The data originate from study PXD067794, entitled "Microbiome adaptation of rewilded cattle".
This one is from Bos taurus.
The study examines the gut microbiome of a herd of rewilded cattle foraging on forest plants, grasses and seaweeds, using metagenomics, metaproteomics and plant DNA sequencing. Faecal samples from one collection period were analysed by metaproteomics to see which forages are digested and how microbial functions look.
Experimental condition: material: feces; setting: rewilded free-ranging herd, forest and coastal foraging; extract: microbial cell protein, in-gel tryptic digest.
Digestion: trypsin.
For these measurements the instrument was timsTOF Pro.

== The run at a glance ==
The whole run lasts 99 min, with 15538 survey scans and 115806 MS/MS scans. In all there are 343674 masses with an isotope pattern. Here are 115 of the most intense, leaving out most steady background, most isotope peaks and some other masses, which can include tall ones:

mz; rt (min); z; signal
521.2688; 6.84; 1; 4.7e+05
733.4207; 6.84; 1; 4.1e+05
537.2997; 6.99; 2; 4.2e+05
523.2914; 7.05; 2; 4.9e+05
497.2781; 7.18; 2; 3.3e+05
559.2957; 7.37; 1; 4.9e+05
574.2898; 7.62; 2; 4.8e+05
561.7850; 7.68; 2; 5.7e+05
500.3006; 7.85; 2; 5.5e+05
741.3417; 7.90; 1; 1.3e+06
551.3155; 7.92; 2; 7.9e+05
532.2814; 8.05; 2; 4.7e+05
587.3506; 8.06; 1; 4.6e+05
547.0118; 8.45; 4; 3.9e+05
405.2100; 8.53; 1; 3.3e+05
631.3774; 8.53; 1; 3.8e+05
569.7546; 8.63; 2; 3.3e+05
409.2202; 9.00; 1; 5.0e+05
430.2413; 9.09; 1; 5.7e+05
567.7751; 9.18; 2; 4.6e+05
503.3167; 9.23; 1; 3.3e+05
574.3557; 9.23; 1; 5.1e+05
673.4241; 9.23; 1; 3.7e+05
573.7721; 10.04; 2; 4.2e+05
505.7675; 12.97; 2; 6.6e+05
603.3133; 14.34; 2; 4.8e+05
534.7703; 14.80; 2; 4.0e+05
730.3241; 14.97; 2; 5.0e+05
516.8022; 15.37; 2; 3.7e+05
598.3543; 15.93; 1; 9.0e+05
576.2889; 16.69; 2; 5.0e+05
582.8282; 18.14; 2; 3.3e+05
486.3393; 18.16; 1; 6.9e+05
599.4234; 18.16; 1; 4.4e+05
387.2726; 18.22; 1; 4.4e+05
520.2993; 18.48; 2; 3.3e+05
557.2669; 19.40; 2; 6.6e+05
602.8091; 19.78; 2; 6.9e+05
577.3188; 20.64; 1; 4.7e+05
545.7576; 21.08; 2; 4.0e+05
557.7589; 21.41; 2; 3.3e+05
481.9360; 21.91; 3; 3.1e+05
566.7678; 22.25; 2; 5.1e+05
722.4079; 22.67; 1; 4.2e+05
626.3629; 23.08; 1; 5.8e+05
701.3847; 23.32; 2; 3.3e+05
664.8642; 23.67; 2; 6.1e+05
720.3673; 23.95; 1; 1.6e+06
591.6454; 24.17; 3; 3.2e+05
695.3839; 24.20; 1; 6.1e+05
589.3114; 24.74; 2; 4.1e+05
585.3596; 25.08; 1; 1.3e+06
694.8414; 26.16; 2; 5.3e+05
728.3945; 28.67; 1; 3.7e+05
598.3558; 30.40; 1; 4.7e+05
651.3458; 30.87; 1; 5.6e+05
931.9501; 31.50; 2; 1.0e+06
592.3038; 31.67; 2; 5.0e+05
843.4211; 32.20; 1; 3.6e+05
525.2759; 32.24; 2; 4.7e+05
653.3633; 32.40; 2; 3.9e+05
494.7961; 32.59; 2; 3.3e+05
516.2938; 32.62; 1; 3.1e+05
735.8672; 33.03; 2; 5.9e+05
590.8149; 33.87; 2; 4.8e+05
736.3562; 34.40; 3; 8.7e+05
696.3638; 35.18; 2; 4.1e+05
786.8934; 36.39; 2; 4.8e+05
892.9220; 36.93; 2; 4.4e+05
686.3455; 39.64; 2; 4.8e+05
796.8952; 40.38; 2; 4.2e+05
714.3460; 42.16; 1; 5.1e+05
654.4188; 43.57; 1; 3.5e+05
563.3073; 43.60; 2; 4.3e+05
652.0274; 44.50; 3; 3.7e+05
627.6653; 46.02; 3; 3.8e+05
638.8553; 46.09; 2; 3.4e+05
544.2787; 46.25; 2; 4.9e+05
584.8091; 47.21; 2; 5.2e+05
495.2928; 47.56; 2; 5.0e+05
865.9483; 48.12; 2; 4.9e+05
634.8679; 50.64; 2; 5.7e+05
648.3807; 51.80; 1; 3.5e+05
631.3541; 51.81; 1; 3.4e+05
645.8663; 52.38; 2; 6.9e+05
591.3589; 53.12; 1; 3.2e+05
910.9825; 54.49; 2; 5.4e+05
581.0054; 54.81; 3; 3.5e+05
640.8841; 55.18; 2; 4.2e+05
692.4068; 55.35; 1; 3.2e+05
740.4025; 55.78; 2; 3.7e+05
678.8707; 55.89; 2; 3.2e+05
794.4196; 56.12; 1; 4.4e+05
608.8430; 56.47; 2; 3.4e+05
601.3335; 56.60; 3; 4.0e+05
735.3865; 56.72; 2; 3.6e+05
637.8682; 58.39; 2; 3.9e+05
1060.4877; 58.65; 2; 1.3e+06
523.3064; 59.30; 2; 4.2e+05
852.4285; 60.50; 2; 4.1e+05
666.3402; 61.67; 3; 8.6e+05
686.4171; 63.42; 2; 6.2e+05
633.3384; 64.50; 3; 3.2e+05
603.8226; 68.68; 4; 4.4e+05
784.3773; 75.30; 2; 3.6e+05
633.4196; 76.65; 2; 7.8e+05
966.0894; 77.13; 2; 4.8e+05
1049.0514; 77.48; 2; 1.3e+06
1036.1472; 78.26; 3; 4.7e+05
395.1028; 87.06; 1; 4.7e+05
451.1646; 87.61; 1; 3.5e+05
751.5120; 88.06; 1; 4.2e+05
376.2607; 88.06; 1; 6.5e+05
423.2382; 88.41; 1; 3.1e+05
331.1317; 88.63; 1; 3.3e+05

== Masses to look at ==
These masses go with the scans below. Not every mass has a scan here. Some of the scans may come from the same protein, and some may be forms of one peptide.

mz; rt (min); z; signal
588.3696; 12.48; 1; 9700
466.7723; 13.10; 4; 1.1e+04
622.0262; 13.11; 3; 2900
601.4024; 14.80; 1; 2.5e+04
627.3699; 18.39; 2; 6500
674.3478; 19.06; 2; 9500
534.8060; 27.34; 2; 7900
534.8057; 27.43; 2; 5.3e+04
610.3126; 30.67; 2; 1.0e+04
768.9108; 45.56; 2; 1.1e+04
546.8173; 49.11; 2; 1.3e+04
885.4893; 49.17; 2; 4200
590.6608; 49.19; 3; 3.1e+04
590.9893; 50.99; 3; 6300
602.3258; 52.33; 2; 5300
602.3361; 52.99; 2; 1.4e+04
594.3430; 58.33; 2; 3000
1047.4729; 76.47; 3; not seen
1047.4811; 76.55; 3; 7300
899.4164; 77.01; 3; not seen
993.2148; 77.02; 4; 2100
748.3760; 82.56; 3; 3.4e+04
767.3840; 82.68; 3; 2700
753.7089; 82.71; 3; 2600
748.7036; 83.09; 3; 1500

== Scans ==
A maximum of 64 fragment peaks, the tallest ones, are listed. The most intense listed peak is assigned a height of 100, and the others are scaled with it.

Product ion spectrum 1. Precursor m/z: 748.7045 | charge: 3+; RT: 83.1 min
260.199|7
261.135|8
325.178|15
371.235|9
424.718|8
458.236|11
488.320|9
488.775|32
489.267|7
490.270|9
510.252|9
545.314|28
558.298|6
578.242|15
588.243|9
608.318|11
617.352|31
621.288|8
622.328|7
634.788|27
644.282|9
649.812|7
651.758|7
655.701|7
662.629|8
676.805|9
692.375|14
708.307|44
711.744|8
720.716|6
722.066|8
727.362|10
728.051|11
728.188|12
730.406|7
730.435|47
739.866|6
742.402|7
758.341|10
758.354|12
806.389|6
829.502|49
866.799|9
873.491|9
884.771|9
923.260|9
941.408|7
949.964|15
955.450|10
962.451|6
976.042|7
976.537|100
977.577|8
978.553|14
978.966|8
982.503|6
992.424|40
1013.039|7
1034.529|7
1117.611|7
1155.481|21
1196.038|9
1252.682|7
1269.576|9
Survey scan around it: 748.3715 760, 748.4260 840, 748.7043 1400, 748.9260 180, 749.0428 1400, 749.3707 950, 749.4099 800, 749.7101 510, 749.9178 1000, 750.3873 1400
Call: KLEDDFDEYIM[Oxidation]VIEN[Deamidated]IIK (85%)
Interpreted peaks:
260.199 y2
617.352 y5
730.435 y6
829.502 y7
976.537 y8
488.775 y8^2
545.314 y9^2
1252.682 y10
371.235 b3
992.424 b8
1155.481 b9
578.242 b9^2
634.788 b10^2
708.307 b11^2
739.866 y12-H2O^2

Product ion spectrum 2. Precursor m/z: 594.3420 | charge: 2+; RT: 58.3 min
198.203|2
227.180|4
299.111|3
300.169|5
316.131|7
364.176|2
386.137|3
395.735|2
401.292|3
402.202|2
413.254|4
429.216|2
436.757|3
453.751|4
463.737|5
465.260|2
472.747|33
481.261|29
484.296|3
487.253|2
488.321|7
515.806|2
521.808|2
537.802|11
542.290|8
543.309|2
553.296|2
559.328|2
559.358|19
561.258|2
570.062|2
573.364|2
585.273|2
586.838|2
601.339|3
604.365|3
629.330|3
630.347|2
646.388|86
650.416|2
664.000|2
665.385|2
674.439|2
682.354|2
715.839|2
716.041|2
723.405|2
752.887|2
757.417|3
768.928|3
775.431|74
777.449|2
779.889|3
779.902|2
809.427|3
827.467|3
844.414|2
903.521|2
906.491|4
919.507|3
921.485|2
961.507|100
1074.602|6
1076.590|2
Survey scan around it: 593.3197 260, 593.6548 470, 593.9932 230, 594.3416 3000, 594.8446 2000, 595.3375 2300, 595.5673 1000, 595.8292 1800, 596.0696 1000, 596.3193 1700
Call: ILWESASLLR (99%)
Interpreted peaks:
401.292 y3
488.321 y4
559.358 y5
646.388 y6
775.431 y7
961.507 y8
481.261 y8^2
1074.602 y9
537.802 y9^2
227.180 b2
413.254 b3
542.290 b4
629.330 b5
757.417 y7-H2O
472.747 y8-NH3^2
682.354 b6-H2O
601.339 a5
300.169 LW internal
316.131 WE internal
429.216 LWE internal

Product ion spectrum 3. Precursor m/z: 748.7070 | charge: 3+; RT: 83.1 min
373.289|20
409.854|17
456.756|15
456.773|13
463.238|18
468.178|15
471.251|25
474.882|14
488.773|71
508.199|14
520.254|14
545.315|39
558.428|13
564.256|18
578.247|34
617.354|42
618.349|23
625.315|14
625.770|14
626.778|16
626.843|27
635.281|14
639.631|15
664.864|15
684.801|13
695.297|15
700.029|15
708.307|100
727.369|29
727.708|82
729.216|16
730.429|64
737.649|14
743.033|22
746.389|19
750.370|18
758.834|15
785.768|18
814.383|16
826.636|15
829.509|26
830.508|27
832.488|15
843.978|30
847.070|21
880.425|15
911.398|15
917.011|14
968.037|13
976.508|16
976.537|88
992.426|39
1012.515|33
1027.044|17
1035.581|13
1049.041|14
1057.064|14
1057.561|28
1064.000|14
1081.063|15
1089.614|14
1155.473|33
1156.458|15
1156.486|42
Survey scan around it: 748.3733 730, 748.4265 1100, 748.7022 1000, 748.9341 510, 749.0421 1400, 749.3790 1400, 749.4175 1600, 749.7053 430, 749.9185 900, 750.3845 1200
Same precursor as scan 1 and at about the same time. Shared peaks include that scan's b9^2, b11^2, y5, y6, y7, y8, y8^2 and y9^2.
Call: KLEDDFDEYIM[Oxidation]VIEN[Deamidated]IIK (70%)
Interpreted peaks:
617.354 y5
730.429 y6
829.509 y7
976.537 y8
488.773 y8^2
1089.614 y9
545.315 y9^2
626.843 y10^2
992.426 b8
1155.473 b9
578.247 b9^2
708.307 b11^2
814.383 b13^2
456.773 y8-CH4SO^2
727.369 prec-CH4SO^3
743.033 prec-NH3^3
830.508 y7 M+1
1156.486 b9 M+1

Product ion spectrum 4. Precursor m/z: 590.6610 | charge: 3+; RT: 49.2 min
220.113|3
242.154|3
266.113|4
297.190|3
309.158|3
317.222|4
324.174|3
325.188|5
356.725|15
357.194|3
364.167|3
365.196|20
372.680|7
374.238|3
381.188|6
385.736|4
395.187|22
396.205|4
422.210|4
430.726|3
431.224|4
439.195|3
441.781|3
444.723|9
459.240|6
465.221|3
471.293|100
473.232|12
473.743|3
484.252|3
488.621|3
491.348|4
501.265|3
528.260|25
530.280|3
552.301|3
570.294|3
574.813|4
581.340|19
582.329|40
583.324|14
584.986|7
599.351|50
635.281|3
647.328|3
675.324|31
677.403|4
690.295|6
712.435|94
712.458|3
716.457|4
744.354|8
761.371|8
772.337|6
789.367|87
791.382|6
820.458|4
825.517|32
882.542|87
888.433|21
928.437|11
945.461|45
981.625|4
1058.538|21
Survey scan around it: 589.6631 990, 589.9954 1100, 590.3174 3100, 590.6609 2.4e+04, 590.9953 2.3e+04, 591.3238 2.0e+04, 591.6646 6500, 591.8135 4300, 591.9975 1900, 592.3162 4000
Call: VHQYFNVGLIQPGAVK (99%)
Interpreted peaks:
317.222 y3
374.238 y4
471.293 y5
599.351 y6
712.435 y7
356.725 y7^2
825.517 y8
882.542 y9
441.781 y9^2
981.625 y10
365.196 b3
528.260 b4
675.324 b5
789.367 b6
395.187 b6^2
888.433 b7
444.723 b7^2
945.461 b8
473.232 b8^2
1058.538 b9
582.329 y6-NH3
772.337 b6-NH3
928.437 b8-NH3
647.328 a5
761.371 a6
584.986 prec-NH3^3
325.188 PGAV internal
439.195 QYF internal

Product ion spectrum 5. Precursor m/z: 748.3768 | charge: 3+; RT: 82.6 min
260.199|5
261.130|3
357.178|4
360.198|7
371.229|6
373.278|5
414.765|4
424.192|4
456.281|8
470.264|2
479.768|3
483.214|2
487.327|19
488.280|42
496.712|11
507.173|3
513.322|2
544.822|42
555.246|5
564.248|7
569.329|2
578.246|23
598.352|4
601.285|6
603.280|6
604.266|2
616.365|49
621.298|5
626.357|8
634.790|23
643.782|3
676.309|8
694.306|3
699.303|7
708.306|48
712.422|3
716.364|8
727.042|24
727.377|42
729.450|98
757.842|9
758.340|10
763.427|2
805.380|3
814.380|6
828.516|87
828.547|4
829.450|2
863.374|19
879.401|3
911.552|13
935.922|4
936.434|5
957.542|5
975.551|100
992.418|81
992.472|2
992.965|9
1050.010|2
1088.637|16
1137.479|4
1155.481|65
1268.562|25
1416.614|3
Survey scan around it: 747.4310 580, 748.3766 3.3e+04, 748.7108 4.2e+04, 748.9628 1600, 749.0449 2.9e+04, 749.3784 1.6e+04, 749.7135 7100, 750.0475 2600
Against scan 1, this peptide measures about 0.98 Da lighter. Shared peaks include that scan's b3, b8, b9, b9^2, b10^2, b11^2 and y2. Moved by the same mass, divided by the ion's charge: that scan's y5 to 616.365, y6 to 729.450, y7 to 828.516, y8 to 975.551, y8^2 to 488.280.
Call: KLEDDFDEYIM[Oxidation]VIENIIK (99%)
Interpreted peaks:
260.199 y2
373.278 y3
487.327 y4
616.365 y5
729.450 y6
828.516 y7
414.765 y7^2
975.551 y8
488.280 y8^2
1088.637 y9
544.822 y9^2
626.357 y10^2
371.229 b3
601.285 b5
863.374 b7
992.418 b8
496.712 b8^2
1155.481 b9
578.246 b9^2
1268.562 b10
634.790 b10^2
708.306 b11^2
757.842 b12^2
814.380 b13^2
935.922 b15^2
992.472 b16^2
598.352 y5-H2O
712.422 y6-NH3
911.552 y8-CH4SO
957.542 y8-H2O
456.281 y8-CH4SO^2
479.768 y8-NH3^2
992.965 y16-NH3^2
1137.479 b9-H2O
699.303 b11-H2O^2
805.380 b13-H2O^2
727.042 prec-CH4SO^3
357.178 IEN internal
360.198 IM[Oxidation]V internal
424.192 YIM[Oxidation] internal
470.264 IENI internal
507.173 EDDF internal
727.377 prec-CH4SO^3 M+1
758.340 b12^2 M+1

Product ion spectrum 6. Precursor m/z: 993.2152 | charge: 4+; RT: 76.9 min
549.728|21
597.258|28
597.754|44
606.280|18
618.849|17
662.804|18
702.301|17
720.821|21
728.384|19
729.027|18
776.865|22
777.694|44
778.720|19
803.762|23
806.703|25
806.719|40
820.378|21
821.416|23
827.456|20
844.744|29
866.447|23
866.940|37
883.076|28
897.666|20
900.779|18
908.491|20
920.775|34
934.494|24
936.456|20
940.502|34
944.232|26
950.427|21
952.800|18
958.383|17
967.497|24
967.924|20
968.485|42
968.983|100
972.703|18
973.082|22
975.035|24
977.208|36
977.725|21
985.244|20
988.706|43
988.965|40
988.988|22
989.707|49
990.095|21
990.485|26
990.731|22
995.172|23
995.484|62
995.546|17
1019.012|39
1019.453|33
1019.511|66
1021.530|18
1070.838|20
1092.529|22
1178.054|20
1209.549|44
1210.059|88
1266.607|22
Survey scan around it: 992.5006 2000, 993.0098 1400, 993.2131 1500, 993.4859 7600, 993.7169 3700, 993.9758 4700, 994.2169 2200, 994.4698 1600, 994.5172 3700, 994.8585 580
Call: YLGDQDATM[Oxidation]SILDISMM[Dioxidation]TGFSPDVEDLKTLSTGVDR (20%) / YLGDQDATM[Oxidation]SILDISM[Dioxidation]MTGFSPDVEDLKTLSTGVDR (15%)
The site of the modification is ambiguous.
Interpreted peaks, assuming the first:
866.447 y16^2
968.485 y18^2
1019.012 y19^2
777.694 y21^3
1209.549 y22^2
806.703 y22^3
977.208 prec-CH4SO^4
988.706 prec-H2O^4
988.965 prec-NH3^4
1019.511 y19^2 M+1
1210.059 y22^2 M+1

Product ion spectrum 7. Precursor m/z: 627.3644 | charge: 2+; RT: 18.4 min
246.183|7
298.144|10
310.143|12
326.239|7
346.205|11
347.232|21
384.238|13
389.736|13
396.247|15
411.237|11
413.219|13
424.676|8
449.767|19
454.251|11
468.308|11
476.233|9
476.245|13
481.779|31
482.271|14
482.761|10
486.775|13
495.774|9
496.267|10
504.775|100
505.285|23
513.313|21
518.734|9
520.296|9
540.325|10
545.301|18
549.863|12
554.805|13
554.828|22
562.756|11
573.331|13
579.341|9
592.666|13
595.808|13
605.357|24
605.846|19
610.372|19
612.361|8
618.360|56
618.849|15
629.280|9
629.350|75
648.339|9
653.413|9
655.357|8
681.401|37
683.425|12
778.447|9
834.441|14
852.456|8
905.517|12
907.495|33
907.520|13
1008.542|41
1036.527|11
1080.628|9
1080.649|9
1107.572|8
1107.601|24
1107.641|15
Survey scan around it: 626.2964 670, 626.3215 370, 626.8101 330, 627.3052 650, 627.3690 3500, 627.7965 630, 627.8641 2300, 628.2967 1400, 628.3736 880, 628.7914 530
Call: [Carbamidomethyl]-VSIRPAPETVK (40%)
Interpreted peaks:
246.183 y2
347.232 y3
573.331 y5
513.313 b4
610.372 b5
681.401 b6
778.447 b7
389.736 b7^2
907.495 b8
454.251 b8^2
1008.542 b9
504.775 b9^2
1107.601 b10
540.325 y10-H2O^2
495.774 b9-H2O^2
496.267 b9-NH3^2
545.301 b10-H2O^2
618.360 prec-H2O^2
618.849 prec-NH3^2

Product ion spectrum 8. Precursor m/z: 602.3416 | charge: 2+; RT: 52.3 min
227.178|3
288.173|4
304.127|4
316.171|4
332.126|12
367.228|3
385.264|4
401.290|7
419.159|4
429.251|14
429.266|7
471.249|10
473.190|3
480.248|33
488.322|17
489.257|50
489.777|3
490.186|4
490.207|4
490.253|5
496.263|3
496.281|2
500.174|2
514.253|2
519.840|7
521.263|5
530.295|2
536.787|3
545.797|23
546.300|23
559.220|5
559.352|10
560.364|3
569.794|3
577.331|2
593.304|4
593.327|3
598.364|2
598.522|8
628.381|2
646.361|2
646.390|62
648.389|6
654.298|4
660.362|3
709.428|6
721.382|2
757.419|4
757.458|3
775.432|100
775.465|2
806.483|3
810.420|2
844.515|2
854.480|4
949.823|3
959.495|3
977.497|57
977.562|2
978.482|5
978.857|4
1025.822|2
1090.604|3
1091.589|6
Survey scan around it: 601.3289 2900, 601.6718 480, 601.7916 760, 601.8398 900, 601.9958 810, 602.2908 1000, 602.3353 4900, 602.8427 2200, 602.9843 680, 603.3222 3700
Relative to scan 2, the neutral mass is about 16.00 Da heavier. The peaks in common include scan 2's b2, y3, y4, y5, y6 and y7. Moved by the same mass, divided by the ion's charge: scan 2's b3 to 429.251, y8 to 977.497, y8^2 to 489.257, y9 to 1090.604, y9^2 to 545.797.
Call: ILW[Oxidation]ESASLLR (90%)
Interpreted peaks:
401.290 y3
488.322 y4
559.352 y5
646.390 y6
775.432 y7
977.497 y8
489.257 y8^2
1090.604 y9
545.797 y9^2
227.178 b2
429.251 b3
628.381 y6-H2O
757.419 y7-H2O
959.495 y8-H2O
480.248 y8-H2O^2
536.787 y9-H2O^2
593.327 prec-H2O^2
332.126 W[Oxidation]E internal
419.159 W[Oxidation]ES internal
546.300 y9^2 M+1

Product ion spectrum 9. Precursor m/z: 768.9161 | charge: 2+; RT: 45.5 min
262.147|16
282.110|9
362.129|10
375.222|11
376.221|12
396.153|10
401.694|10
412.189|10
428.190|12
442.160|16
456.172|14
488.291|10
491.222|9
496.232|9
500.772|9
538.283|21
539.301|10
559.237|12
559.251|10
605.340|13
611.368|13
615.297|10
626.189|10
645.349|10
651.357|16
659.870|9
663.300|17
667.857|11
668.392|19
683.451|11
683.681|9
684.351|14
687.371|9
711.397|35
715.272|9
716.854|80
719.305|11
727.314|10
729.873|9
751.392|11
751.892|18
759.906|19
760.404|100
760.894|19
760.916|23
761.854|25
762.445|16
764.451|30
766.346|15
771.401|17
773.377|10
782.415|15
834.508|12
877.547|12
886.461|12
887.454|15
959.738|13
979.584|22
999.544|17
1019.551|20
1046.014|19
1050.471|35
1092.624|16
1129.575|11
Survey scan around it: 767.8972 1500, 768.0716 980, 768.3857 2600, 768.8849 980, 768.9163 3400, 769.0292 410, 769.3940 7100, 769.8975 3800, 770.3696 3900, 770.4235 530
Call: DSNKNTLIIYLDK (99%)
Interpreted peaks:
375.222 y3
538.283 y4
764.451 y6
877.547 y7
1092.624 y9
711.397 y12^2
559.251 b5
773.377 b7
886.461 b8
999.544 b9
759.906 prec-H2O^2
760.404 prec-NH3^2

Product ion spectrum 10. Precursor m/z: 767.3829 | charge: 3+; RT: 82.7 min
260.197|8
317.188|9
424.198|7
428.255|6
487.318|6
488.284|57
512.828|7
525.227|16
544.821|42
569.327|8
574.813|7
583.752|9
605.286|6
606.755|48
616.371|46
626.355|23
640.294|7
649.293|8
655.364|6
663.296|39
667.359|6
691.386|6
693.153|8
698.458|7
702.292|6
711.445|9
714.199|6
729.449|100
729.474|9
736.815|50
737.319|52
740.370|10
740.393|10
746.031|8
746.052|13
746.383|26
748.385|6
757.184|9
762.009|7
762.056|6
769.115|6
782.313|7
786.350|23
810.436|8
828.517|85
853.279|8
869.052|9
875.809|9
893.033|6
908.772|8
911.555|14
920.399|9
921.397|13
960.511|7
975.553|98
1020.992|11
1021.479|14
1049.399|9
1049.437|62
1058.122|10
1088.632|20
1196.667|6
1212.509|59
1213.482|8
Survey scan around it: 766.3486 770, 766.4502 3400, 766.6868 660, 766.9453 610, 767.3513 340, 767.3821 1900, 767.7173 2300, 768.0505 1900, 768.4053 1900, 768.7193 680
Call: K[Carbamidomethyl]LEDDFDEYIM[Oxidation]VIENIIK (25%) / [Carbamidomethyl]-KLEDDFDEYIM[Oxidation]VIENIIK (15%) / KLE[Carbamidomethyl]DDFDEYIM[Oxidation]VIENIIK (10%) / KLED[Carbamidomethyl]DFDEYIM[Oxidation]VIENIIK (5%)
The site of the modification is ambiguous.
Interpreted peaks, assuming the first:
260.197 y2
487.318 y4
616.371 y5
729.449 y6
828.517 y7
975.553 y8
488.284 y8^2
1088.632 y9
544.821 y9^2
626.355 y10^2
748.385 y12^2
428.255 b3
920.399 b7
1049.437 b8
525.227 b8^2
1212.509 b9
606.755 b9^2
663.296 b10^2
736.815 b11^2
786.350 b12^2
1020.992 b16^2
711.445 y6-H2O
911.555 y8-CH4SO
640.294 b5-H2O
746.052 prec-CH4SO^3
737.319 b11^2 M+1
746.383 prec-CH4SO^3 M+1

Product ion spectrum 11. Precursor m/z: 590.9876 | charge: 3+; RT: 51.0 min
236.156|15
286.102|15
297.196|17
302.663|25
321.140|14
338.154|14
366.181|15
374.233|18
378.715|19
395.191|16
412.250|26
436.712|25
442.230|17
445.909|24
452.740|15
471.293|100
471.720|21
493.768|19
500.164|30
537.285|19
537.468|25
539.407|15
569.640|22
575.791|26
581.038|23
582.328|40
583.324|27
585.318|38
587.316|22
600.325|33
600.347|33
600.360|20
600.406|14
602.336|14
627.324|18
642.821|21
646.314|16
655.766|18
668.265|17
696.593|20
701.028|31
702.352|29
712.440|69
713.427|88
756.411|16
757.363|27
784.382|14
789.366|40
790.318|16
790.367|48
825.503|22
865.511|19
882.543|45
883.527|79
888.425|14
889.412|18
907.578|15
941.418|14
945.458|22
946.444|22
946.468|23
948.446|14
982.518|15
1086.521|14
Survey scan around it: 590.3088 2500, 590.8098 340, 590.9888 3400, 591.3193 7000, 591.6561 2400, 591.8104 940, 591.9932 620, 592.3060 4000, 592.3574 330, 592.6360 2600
Relative to scan 4, this peptide measures about 0.98 Da heavier. The peaks in common include that scan's b6, b6^2, b7, b8, y4 and y5. Moved by the same mass: scan 4's y6 to 600.325, y7 to 713.427, y9 to 883.527.
Call: VHQYFNVGLIQ[Deamidated]PGAVK (70%) / VHQ[Deamidated]YFNVGLIQPGAVK (5%)
The site of the modification is ambiguous.
Interpreted peaks, assuming the first:
374.233 y4
471.293 y5
600.325 y6
713.427 y7
883.527 y9
789.366 b6
395.191 b6^2
888.425 b7
945.458 b8
585.318 prec-NH3^3
946.468 b8 M+1

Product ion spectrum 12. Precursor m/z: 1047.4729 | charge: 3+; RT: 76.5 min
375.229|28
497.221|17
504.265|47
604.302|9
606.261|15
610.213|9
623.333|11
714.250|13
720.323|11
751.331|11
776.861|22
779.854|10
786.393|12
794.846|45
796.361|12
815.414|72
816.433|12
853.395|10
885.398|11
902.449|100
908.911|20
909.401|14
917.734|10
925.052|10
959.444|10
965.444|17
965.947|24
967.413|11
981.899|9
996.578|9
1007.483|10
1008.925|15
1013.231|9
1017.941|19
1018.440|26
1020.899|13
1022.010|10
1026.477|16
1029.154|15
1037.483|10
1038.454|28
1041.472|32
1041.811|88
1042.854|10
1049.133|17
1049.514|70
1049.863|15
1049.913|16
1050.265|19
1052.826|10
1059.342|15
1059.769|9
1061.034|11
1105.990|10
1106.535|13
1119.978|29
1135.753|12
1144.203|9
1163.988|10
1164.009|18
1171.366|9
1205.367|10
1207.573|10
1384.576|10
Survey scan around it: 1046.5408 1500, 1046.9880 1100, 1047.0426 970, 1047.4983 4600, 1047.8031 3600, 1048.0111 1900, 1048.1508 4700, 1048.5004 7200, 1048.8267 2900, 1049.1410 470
Call: YLGDQDATM[Oxidation]SILDISM[Dioxidation]MTGFSPDVEDLK (25%) / YLGDQDATM[Oxidation]SILDISMM[Dioxidation]TGFSPDVEDLK (15%)
The site of the modification is ambiguous.
Interpreted peaks, assuming the first:
375.229 y3
504.265 y4
815.414 y7
902.449 y8
1049.514 y9
1106.535 y10
1207.573 y11
604.302 y11^2
751.331 y13^2
794.846 y14^2
908.911 y16^2
965.444 y17^2
1041.472 prec-H2O^3
965.947 y17^2 M+1
1041.811 prec-H2O^3 M+1

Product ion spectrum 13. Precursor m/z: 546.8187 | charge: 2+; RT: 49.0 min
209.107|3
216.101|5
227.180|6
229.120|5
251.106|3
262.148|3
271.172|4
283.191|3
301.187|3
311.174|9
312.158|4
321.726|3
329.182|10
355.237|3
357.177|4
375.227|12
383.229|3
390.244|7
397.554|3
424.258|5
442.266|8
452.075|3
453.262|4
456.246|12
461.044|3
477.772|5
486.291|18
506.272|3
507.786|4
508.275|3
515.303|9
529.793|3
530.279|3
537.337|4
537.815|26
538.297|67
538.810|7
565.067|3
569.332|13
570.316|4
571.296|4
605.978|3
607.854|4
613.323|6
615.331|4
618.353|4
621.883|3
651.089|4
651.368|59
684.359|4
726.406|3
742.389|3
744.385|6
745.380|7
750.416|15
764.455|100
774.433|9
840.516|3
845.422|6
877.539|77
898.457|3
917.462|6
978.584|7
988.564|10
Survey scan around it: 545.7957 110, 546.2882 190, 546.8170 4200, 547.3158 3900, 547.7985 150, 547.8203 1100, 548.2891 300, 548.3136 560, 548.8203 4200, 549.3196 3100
Compared with scan 9, this peptide measures about 444.19 Da lighter. Recurring here: that scan's y3, y6 and y7. Shifted by that mass: that scan's b7 to 329.182 (b3 here), b8 to 442.266 (b4 here).
Call: NTLIIYLDK (99%)
Interpreted peaks:
375.227 y3
538.297 y4
651.368 y5
764.455 y6
877.539 y7
978.584 y8
216.101 b2
329.182 b3
442.266 b4
311.174 b3-H2O
312.158 b3-NH3
424.258 b4-H2O
537.337 b5-H2O
301.187 a3
537.815 prec-H2O^2
229.120 LD internal

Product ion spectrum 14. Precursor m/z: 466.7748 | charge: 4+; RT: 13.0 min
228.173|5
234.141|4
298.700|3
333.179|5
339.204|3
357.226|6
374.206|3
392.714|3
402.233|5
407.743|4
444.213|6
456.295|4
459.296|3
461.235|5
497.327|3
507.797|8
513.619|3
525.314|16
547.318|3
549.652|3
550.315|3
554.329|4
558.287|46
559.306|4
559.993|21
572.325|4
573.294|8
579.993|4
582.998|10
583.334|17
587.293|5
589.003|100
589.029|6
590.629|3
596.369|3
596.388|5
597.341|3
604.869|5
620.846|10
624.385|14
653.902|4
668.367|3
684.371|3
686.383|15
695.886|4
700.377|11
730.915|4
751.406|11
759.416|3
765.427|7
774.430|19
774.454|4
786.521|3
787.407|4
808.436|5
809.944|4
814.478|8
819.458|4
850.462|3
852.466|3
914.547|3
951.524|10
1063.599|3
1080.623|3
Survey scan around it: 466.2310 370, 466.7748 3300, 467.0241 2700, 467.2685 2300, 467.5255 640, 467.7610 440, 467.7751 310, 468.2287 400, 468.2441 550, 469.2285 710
Call: VSIRPAPETVKKPQDAK (99%)
Interpreted peaks:
333.179 y3
461.235 y4
558.287 y5
686.383 y6
814.478 y7
407.743 y7^2
507.797 y9^2
572.325 y10^2
620.846 y11^2
559.993 y15^3
589.003 y16^3
456.295 b4
624.385 b6
850.462 b8
951.524 b9
653.902 b12^2
549.652 b15^3
444.213 y4-NH3
668.367 y6-H2O
695.886 y13-H2O^2
774.430 y14-NH3^2
596.388 a6
228.173 VK internal
357.226 SIR internal

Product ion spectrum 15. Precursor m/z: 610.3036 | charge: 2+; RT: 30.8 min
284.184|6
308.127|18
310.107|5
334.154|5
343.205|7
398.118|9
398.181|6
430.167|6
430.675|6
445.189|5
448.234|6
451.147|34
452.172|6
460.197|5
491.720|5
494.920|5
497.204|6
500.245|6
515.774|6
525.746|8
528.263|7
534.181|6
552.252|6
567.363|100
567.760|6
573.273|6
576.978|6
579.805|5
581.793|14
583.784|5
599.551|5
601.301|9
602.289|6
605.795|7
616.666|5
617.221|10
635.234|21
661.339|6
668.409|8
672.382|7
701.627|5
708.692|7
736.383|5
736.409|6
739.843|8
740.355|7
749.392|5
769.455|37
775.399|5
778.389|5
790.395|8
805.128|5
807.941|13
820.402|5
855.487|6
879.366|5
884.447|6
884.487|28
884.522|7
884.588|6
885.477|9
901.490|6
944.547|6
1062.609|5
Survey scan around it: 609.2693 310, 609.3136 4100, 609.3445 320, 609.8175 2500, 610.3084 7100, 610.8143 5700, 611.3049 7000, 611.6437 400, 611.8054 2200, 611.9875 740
Call: [Carbamidomethyl]-DYDTTPPVVR (35%)
Interpreted peaks:
567.363 y5
284.184 y5^2
668.409 y6
769.455 y7
884.487 y8
451.147 b3
534.181 b4-H2O
635.234 b5-H2O
308.127 a2
601.301 prec-H2O^2

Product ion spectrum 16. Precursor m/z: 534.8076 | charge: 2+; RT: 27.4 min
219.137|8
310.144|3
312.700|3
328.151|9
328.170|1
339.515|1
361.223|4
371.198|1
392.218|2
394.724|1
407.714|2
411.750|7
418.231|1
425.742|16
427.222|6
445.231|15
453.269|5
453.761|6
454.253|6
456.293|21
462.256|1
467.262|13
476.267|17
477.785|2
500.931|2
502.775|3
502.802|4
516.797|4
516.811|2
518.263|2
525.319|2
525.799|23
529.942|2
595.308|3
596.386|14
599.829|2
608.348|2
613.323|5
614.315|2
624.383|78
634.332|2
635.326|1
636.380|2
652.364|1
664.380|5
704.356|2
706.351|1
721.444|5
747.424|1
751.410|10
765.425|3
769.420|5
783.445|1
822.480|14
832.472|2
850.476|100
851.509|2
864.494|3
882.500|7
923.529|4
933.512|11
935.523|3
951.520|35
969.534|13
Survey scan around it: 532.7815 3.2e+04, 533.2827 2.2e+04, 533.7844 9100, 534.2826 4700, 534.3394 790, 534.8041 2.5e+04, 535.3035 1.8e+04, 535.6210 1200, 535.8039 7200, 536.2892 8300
Relative to scan 14, this peptide measures about 795.47 Da lighter. Shared peaks include that scan's b4, b6, b8 and b9.
Call: VSIRPAPETV (99%)
Interpreted peaks:
219.137 y2
445.231 y4
613.323 y6
769.420 y7
882.500 y8
969.534 y9
456.293 b4
624.383 b6
312.700 b6^2
721.444 b7
361.223 b7^2
850.476 b8
425.742 b8^2
951.520 b9
476.267 b9^2
427.222 y4-H2O
595.308 y6-H2O
751.410 y7-H2O
864.494 y8-H2O
832.472 b8-H2O
933.512 b9-H2O
467.262 b9-H2O^2
596.386 a6
822.480 a8
923.529 a9
525.799 prec-H2O^2
328.151 PET internal

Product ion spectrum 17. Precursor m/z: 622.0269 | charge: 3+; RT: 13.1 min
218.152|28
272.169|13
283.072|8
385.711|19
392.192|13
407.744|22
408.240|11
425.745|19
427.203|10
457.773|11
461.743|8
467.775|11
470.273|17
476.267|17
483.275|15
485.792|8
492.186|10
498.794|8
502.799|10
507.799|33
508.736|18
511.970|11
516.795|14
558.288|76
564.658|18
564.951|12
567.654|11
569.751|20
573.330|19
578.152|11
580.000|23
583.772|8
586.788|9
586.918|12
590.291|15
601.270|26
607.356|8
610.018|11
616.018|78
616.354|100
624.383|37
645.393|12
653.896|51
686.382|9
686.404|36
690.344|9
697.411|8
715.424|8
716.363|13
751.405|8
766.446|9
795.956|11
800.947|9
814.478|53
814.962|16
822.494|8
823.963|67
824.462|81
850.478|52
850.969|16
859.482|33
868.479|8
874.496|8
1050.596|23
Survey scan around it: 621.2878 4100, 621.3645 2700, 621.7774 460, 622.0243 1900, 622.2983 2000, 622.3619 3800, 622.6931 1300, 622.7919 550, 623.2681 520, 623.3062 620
The same neutral mass as scan 14, at another charge and at about the same time. The peaks in common include that scan's b6, b8, b12^2, y5, y6, y7, y7^2 and y9^2.
Call: VSIRPAPETVKKPQDAK (99%)
Interpreted peaks:
218.152 y2
558.288 y5
686.382 y6
814.478 y7
407.744 y7^2
507.799 y9^2
624.383 b6
850.478 b8
425.745 b8^2
476.267 b9^2
1050.596 b10
653.896 b12^2
766.446 b14^2
823.963 b15^2
859.482 b16^2
498.794 y9-H2O^2
874.496 y16-NH3^2
607.356 b6-NH3
516.795 b10-H2O^2
814.962 b15-H2O^2
850.969 b16-NH3^2
616.018 prec-H2O^3
616.354 prec-NH3^3
824.462 b15^2 M+1

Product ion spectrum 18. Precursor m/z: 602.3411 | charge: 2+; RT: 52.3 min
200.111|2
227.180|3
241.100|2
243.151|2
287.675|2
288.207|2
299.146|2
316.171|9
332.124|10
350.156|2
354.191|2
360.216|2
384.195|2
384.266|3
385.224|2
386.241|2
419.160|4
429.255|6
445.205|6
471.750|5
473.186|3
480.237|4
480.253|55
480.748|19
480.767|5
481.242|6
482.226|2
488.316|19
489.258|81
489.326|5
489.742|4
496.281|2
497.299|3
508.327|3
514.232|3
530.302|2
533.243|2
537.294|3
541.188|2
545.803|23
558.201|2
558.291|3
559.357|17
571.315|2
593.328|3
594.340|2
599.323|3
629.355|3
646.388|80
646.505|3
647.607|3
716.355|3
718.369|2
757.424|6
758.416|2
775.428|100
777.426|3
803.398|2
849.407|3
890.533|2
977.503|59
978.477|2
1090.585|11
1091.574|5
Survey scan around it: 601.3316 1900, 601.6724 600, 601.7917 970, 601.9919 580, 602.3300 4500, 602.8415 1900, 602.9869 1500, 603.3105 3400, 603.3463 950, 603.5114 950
Same precursor as scan 8 and at about the same time. The peaks in common include that scan's y4, y5, y6, y7, y8, y8^2, y9 and y9^2.
Call: ILW[Oxidation]ESASLLR (90%)
Interpreted peaks:
288.207 y2
488.316 y4
559.357 y5
646.388 y6
775.428 y7
977.503 y8
489.258 y8^2
1090.585 y9
545.803 y9^2
429.255 b3
558.291 b4
716.355 b6
803.398 b7
384.266 y3-NH3
629.355 y6-NH3
757.424 y7-H2O
758.416 y7-NH3
480.253 y8-H2O^2
480.748 y8-NH3^2
537.294 y9-NH3^2
593.328 prec-H2O^2
332.124 W[Oxidation]E internal
445.205 LW[Oxidation]E internal

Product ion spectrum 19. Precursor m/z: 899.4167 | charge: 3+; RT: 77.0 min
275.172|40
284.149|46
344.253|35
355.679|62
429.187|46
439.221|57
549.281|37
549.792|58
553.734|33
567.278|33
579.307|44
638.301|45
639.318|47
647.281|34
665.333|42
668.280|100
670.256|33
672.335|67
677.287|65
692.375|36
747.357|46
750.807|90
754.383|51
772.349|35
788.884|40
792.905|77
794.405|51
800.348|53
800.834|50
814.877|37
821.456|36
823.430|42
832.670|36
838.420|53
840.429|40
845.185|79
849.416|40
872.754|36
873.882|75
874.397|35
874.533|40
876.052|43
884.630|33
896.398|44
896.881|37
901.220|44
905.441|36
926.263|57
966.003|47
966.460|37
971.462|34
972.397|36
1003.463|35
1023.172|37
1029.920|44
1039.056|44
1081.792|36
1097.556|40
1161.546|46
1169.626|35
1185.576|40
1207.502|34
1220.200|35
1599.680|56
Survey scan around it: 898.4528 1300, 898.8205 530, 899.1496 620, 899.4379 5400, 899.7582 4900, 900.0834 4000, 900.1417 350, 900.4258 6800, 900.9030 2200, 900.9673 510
Call: no peptide assigned

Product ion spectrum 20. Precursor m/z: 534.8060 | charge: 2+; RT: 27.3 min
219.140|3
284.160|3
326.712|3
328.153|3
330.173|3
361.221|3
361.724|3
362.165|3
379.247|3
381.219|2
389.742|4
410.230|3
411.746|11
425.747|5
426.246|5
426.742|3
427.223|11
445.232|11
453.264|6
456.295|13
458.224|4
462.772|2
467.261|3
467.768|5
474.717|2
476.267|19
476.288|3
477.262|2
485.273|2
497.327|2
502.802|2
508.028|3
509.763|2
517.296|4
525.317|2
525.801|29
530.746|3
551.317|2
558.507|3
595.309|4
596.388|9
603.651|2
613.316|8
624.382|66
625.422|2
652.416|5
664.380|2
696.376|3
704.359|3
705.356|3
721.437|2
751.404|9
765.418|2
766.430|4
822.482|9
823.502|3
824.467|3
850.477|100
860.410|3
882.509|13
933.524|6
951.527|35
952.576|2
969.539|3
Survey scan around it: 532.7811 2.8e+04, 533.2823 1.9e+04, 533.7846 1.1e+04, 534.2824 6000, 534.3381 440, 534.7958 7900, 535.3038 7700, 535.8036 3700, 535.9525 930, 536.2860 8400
Same precursor as scan 16 and at about the same time. Shared peaks include that scan's b8, b8^2, b9, b9^2, y4, y6, y8 and y9.
Call: VSIRPAPETV (99%)
Interpreted peaks:
445.232 y4
613.316 y6
882.509 y8
969.539 y9
485.273 y9^2
456.295 b4
624.382 b6
721.437 b7
361.221 b7^2
850.477 b8
425.747 b8^2
951.527 b9
476.267 b9^2
427.223 y4-H2O
595.309 y6-H2O
751.404 y7-H2O
933.524 b9-H2O
467.261 b9-H2O^2
596.388 a6
822.482 a8
525.801 prec-H2O^2
328.153 PET internal

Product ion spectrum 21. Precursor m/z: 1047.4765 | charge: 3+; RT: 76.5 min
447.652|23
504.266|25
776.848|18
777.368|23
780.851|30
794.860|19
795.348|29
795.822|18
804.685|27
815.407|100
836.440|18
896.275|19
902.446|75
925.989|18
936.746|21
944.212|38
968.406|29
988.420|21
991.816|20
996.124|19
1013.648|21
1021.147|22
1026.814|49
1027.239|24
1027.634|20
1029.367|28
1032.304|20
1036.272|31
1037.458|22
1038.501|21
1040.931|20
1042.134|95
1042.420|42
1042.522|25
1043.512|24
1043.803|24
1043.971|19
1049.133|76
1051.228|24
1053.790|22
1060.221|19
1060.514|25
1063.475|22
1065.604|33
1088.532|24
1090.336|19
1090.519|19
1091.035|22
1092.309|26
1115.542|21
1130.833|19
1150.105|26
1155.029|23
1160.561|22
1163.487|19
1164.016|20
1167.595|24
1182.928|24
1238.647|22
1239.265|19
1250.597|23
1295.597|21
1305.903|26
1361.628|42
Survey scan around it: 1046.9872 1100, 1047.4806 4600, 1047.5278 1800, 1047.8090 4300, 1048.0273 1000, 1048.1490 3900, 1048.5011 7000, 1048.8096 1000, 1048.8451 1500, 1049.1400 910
Call: YLGDQDATM[Oxidation]SILDISM[Dioxidation]MTGFSPDVEDLK (15%) / YLGDQDATMSILDISM[Dioxidation]M[Oxidation]TGFSPDVEDLK (10%) / YLGDQDATM[Oxidation]SILDISMM[Dioxidation]TGFSPDVEDLK (10%)
The site of the modification is ambiguous.
Interpreted peaks, assuming the first:
504.266 y4
815.407 y7
902.446 y8
794.860 y14^2
1088.532 y10-H2O

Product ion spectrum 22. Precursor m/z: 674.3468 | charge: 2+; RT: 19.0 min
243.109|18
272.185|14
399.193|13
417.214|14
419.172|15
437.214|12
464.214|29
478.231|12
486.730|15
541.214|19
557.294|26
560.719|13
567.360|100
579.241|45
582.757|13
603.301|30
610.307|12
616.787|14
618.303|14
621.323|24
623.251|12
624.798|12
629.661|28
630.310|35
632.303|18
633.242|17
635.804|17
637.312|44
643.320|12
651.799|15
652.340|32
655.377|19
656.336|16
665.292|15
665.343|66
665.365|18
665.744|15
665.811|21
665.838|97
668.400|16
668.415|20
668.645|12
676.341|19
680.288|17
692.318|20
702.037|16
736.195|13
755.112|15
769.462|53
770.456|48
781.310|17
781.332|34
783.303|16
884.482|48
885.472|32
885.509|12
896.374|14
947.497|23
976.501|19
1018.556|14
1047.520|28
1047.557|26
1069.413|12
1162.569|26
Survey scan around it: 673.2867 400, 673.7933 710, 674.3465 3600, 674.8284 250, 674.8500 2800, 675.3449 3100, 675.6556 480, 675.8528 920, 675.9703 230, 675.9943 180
Call: [Carbamidomethyl]-KDYDTTPPVVR (50%) / K[Carbamidomethyl]DYDTTPPVVR (20%)
The site of the modification is ambiguous.
Interpreted peaks, assuming the first:
567.360 y5
668.415 y6
769.462 y7
884.482 y8
1047.557 y9
1162.569 y10
464.214 b3
579.241 b4
680.288 b5
781.332 b6
665.343 prec-H2O^2
665.838 prec-NH3^2

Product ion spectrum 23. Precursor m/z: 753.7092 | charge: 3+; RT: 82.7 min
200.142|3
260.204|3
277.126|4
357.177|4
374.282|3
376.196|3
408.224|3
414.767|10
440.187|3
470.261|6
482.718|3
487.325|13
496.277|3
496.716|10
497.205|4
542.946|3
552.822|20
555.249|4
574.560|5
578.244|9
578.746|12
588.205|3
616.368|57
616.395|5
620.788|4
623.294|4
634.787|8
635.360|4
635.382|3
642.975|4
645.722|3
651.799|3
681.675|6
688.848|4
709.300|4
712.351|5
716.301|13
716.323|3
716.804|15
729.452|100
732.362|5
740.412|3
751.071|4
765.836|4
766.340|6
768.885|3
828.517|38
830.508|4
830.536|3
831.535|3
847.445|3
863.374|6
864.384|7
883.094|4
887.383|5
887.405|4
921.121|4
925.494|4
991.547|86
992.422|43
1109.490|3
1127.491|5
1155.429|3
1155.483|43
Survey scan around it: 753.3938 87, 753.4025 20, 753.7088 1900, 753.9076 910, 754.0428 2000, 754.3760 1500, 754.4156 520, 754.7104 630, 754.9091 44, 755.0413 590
Call: KLEDDFDEYIM[Dioxidation]VIENIIK (40%)
Interpreted peaks:
487.325 y4
616.368 y5
729.452 y6
828.517 y7
414.767 y7^2
991.547 y8
496.277 y8^2
552.822 y9^2
863.374 b7
992.422 b8
496.716 b8^2
1155.483 b9
578.244 b9^2
634.787 b10^2
716.301 b11^2
765.836 b12^2
1127.491 a9
357.177 IEN internal
440.187 YIM[Dioxidation] internal
470.261 IENI internal
578.746 b9^2 M+1
716.804 b11^2 M+1
766.340 b12^2 M+1

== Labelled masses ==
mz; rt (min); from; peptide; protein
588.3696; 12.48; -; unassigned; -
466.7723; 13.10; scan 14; VSIRPAPETVKKPQDAK; C3
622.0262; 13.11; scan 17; VSIRPAPETVKKPQDAK; C3
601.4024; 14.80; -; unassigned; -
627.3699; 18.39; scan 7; [Carbamidomethyl]-VSIRPAPETVK (only a guess); C3, if the peptide is right
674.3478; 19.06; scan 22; [Carbamidomethyl]-KDYDTTPPVVR (only a guess); C3, if the peptide is right
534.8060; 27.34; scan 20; VSIRPAPETV; C3
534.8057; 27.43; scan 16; VSIRPAPETV; C3
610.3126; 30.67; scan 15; [Carbamidomethyl]-DYDTTPPVVR (only a guess); C3, if the peptide is right
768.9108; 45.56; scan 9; DSNKNTLIIYLDK; C3
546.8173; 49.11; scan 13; NTLIIYLDK; C3
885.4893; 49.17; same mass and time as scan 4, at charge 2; VHQYFNVGLIQPGAVK; C3
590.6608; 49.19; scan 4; VHQYFNVGLIQPGAVK; C3
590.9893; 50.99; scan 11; VHQYFNVGLIQ[Deamidated]PGAVK (uncertain); C3, if the peptide is right
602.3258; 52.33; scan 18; ILW[Oxidation]ESASLLR; C3
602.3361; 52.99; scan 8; ILW[Oxidation]ESASLLR; C3
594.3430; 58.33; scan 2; ILWESASLLR; C3
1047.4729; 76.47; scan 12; YLGDQDATM[Oxidation]SILDISM[Dioxidation]MTGFSPDVEDLK (only a guess); C3, if the peptide is right
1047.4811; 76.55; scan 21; YLGDQDATM[Oxidation]SILDISM[Dioxidation]MTGFSPDVEDLK (only a guess); C3, if the peptide is right
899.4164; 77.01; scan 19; unassigned; -
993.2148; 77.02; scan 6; YLGDQDATM[Oxidation]SILDISMM[Dioxidation]TGFSPDVEDLKTLSTGVDR (only a guess); C3, if the peptide is right
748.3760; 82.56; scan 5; KLEDDFDEYIM[Oxidation]VIENIIK; C3
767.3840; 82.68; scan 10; K[Carbamidomethyl]LEDDFDEYIM[Oxidation]VIENIIK (only a guess); C3, if the peptide is right
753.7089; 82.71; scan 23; KLEDDFDEYIM[Dioxidation]VIENIIK (only a guess); C3, if the peptide is right
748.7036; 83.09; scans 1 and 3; KLEDDFDEYIM[Oxidation]VIEN[Deamidated]IIK; C3

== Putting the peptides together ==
- Scans 1, 2, 4, 5, 8, 9, 13, 14, 16, 17, 18 and 20: 7 peptides of Complement C3 (C3, Q2UVX4). These scans cover residues 1310-1319, 1364-1380, 1436-1448, 1461-1476 and 1551-1568 of its 1661 residues. Scans 3, 6, 7, 10, 11, 12, 15, 21, 22 and 23 may belong here too.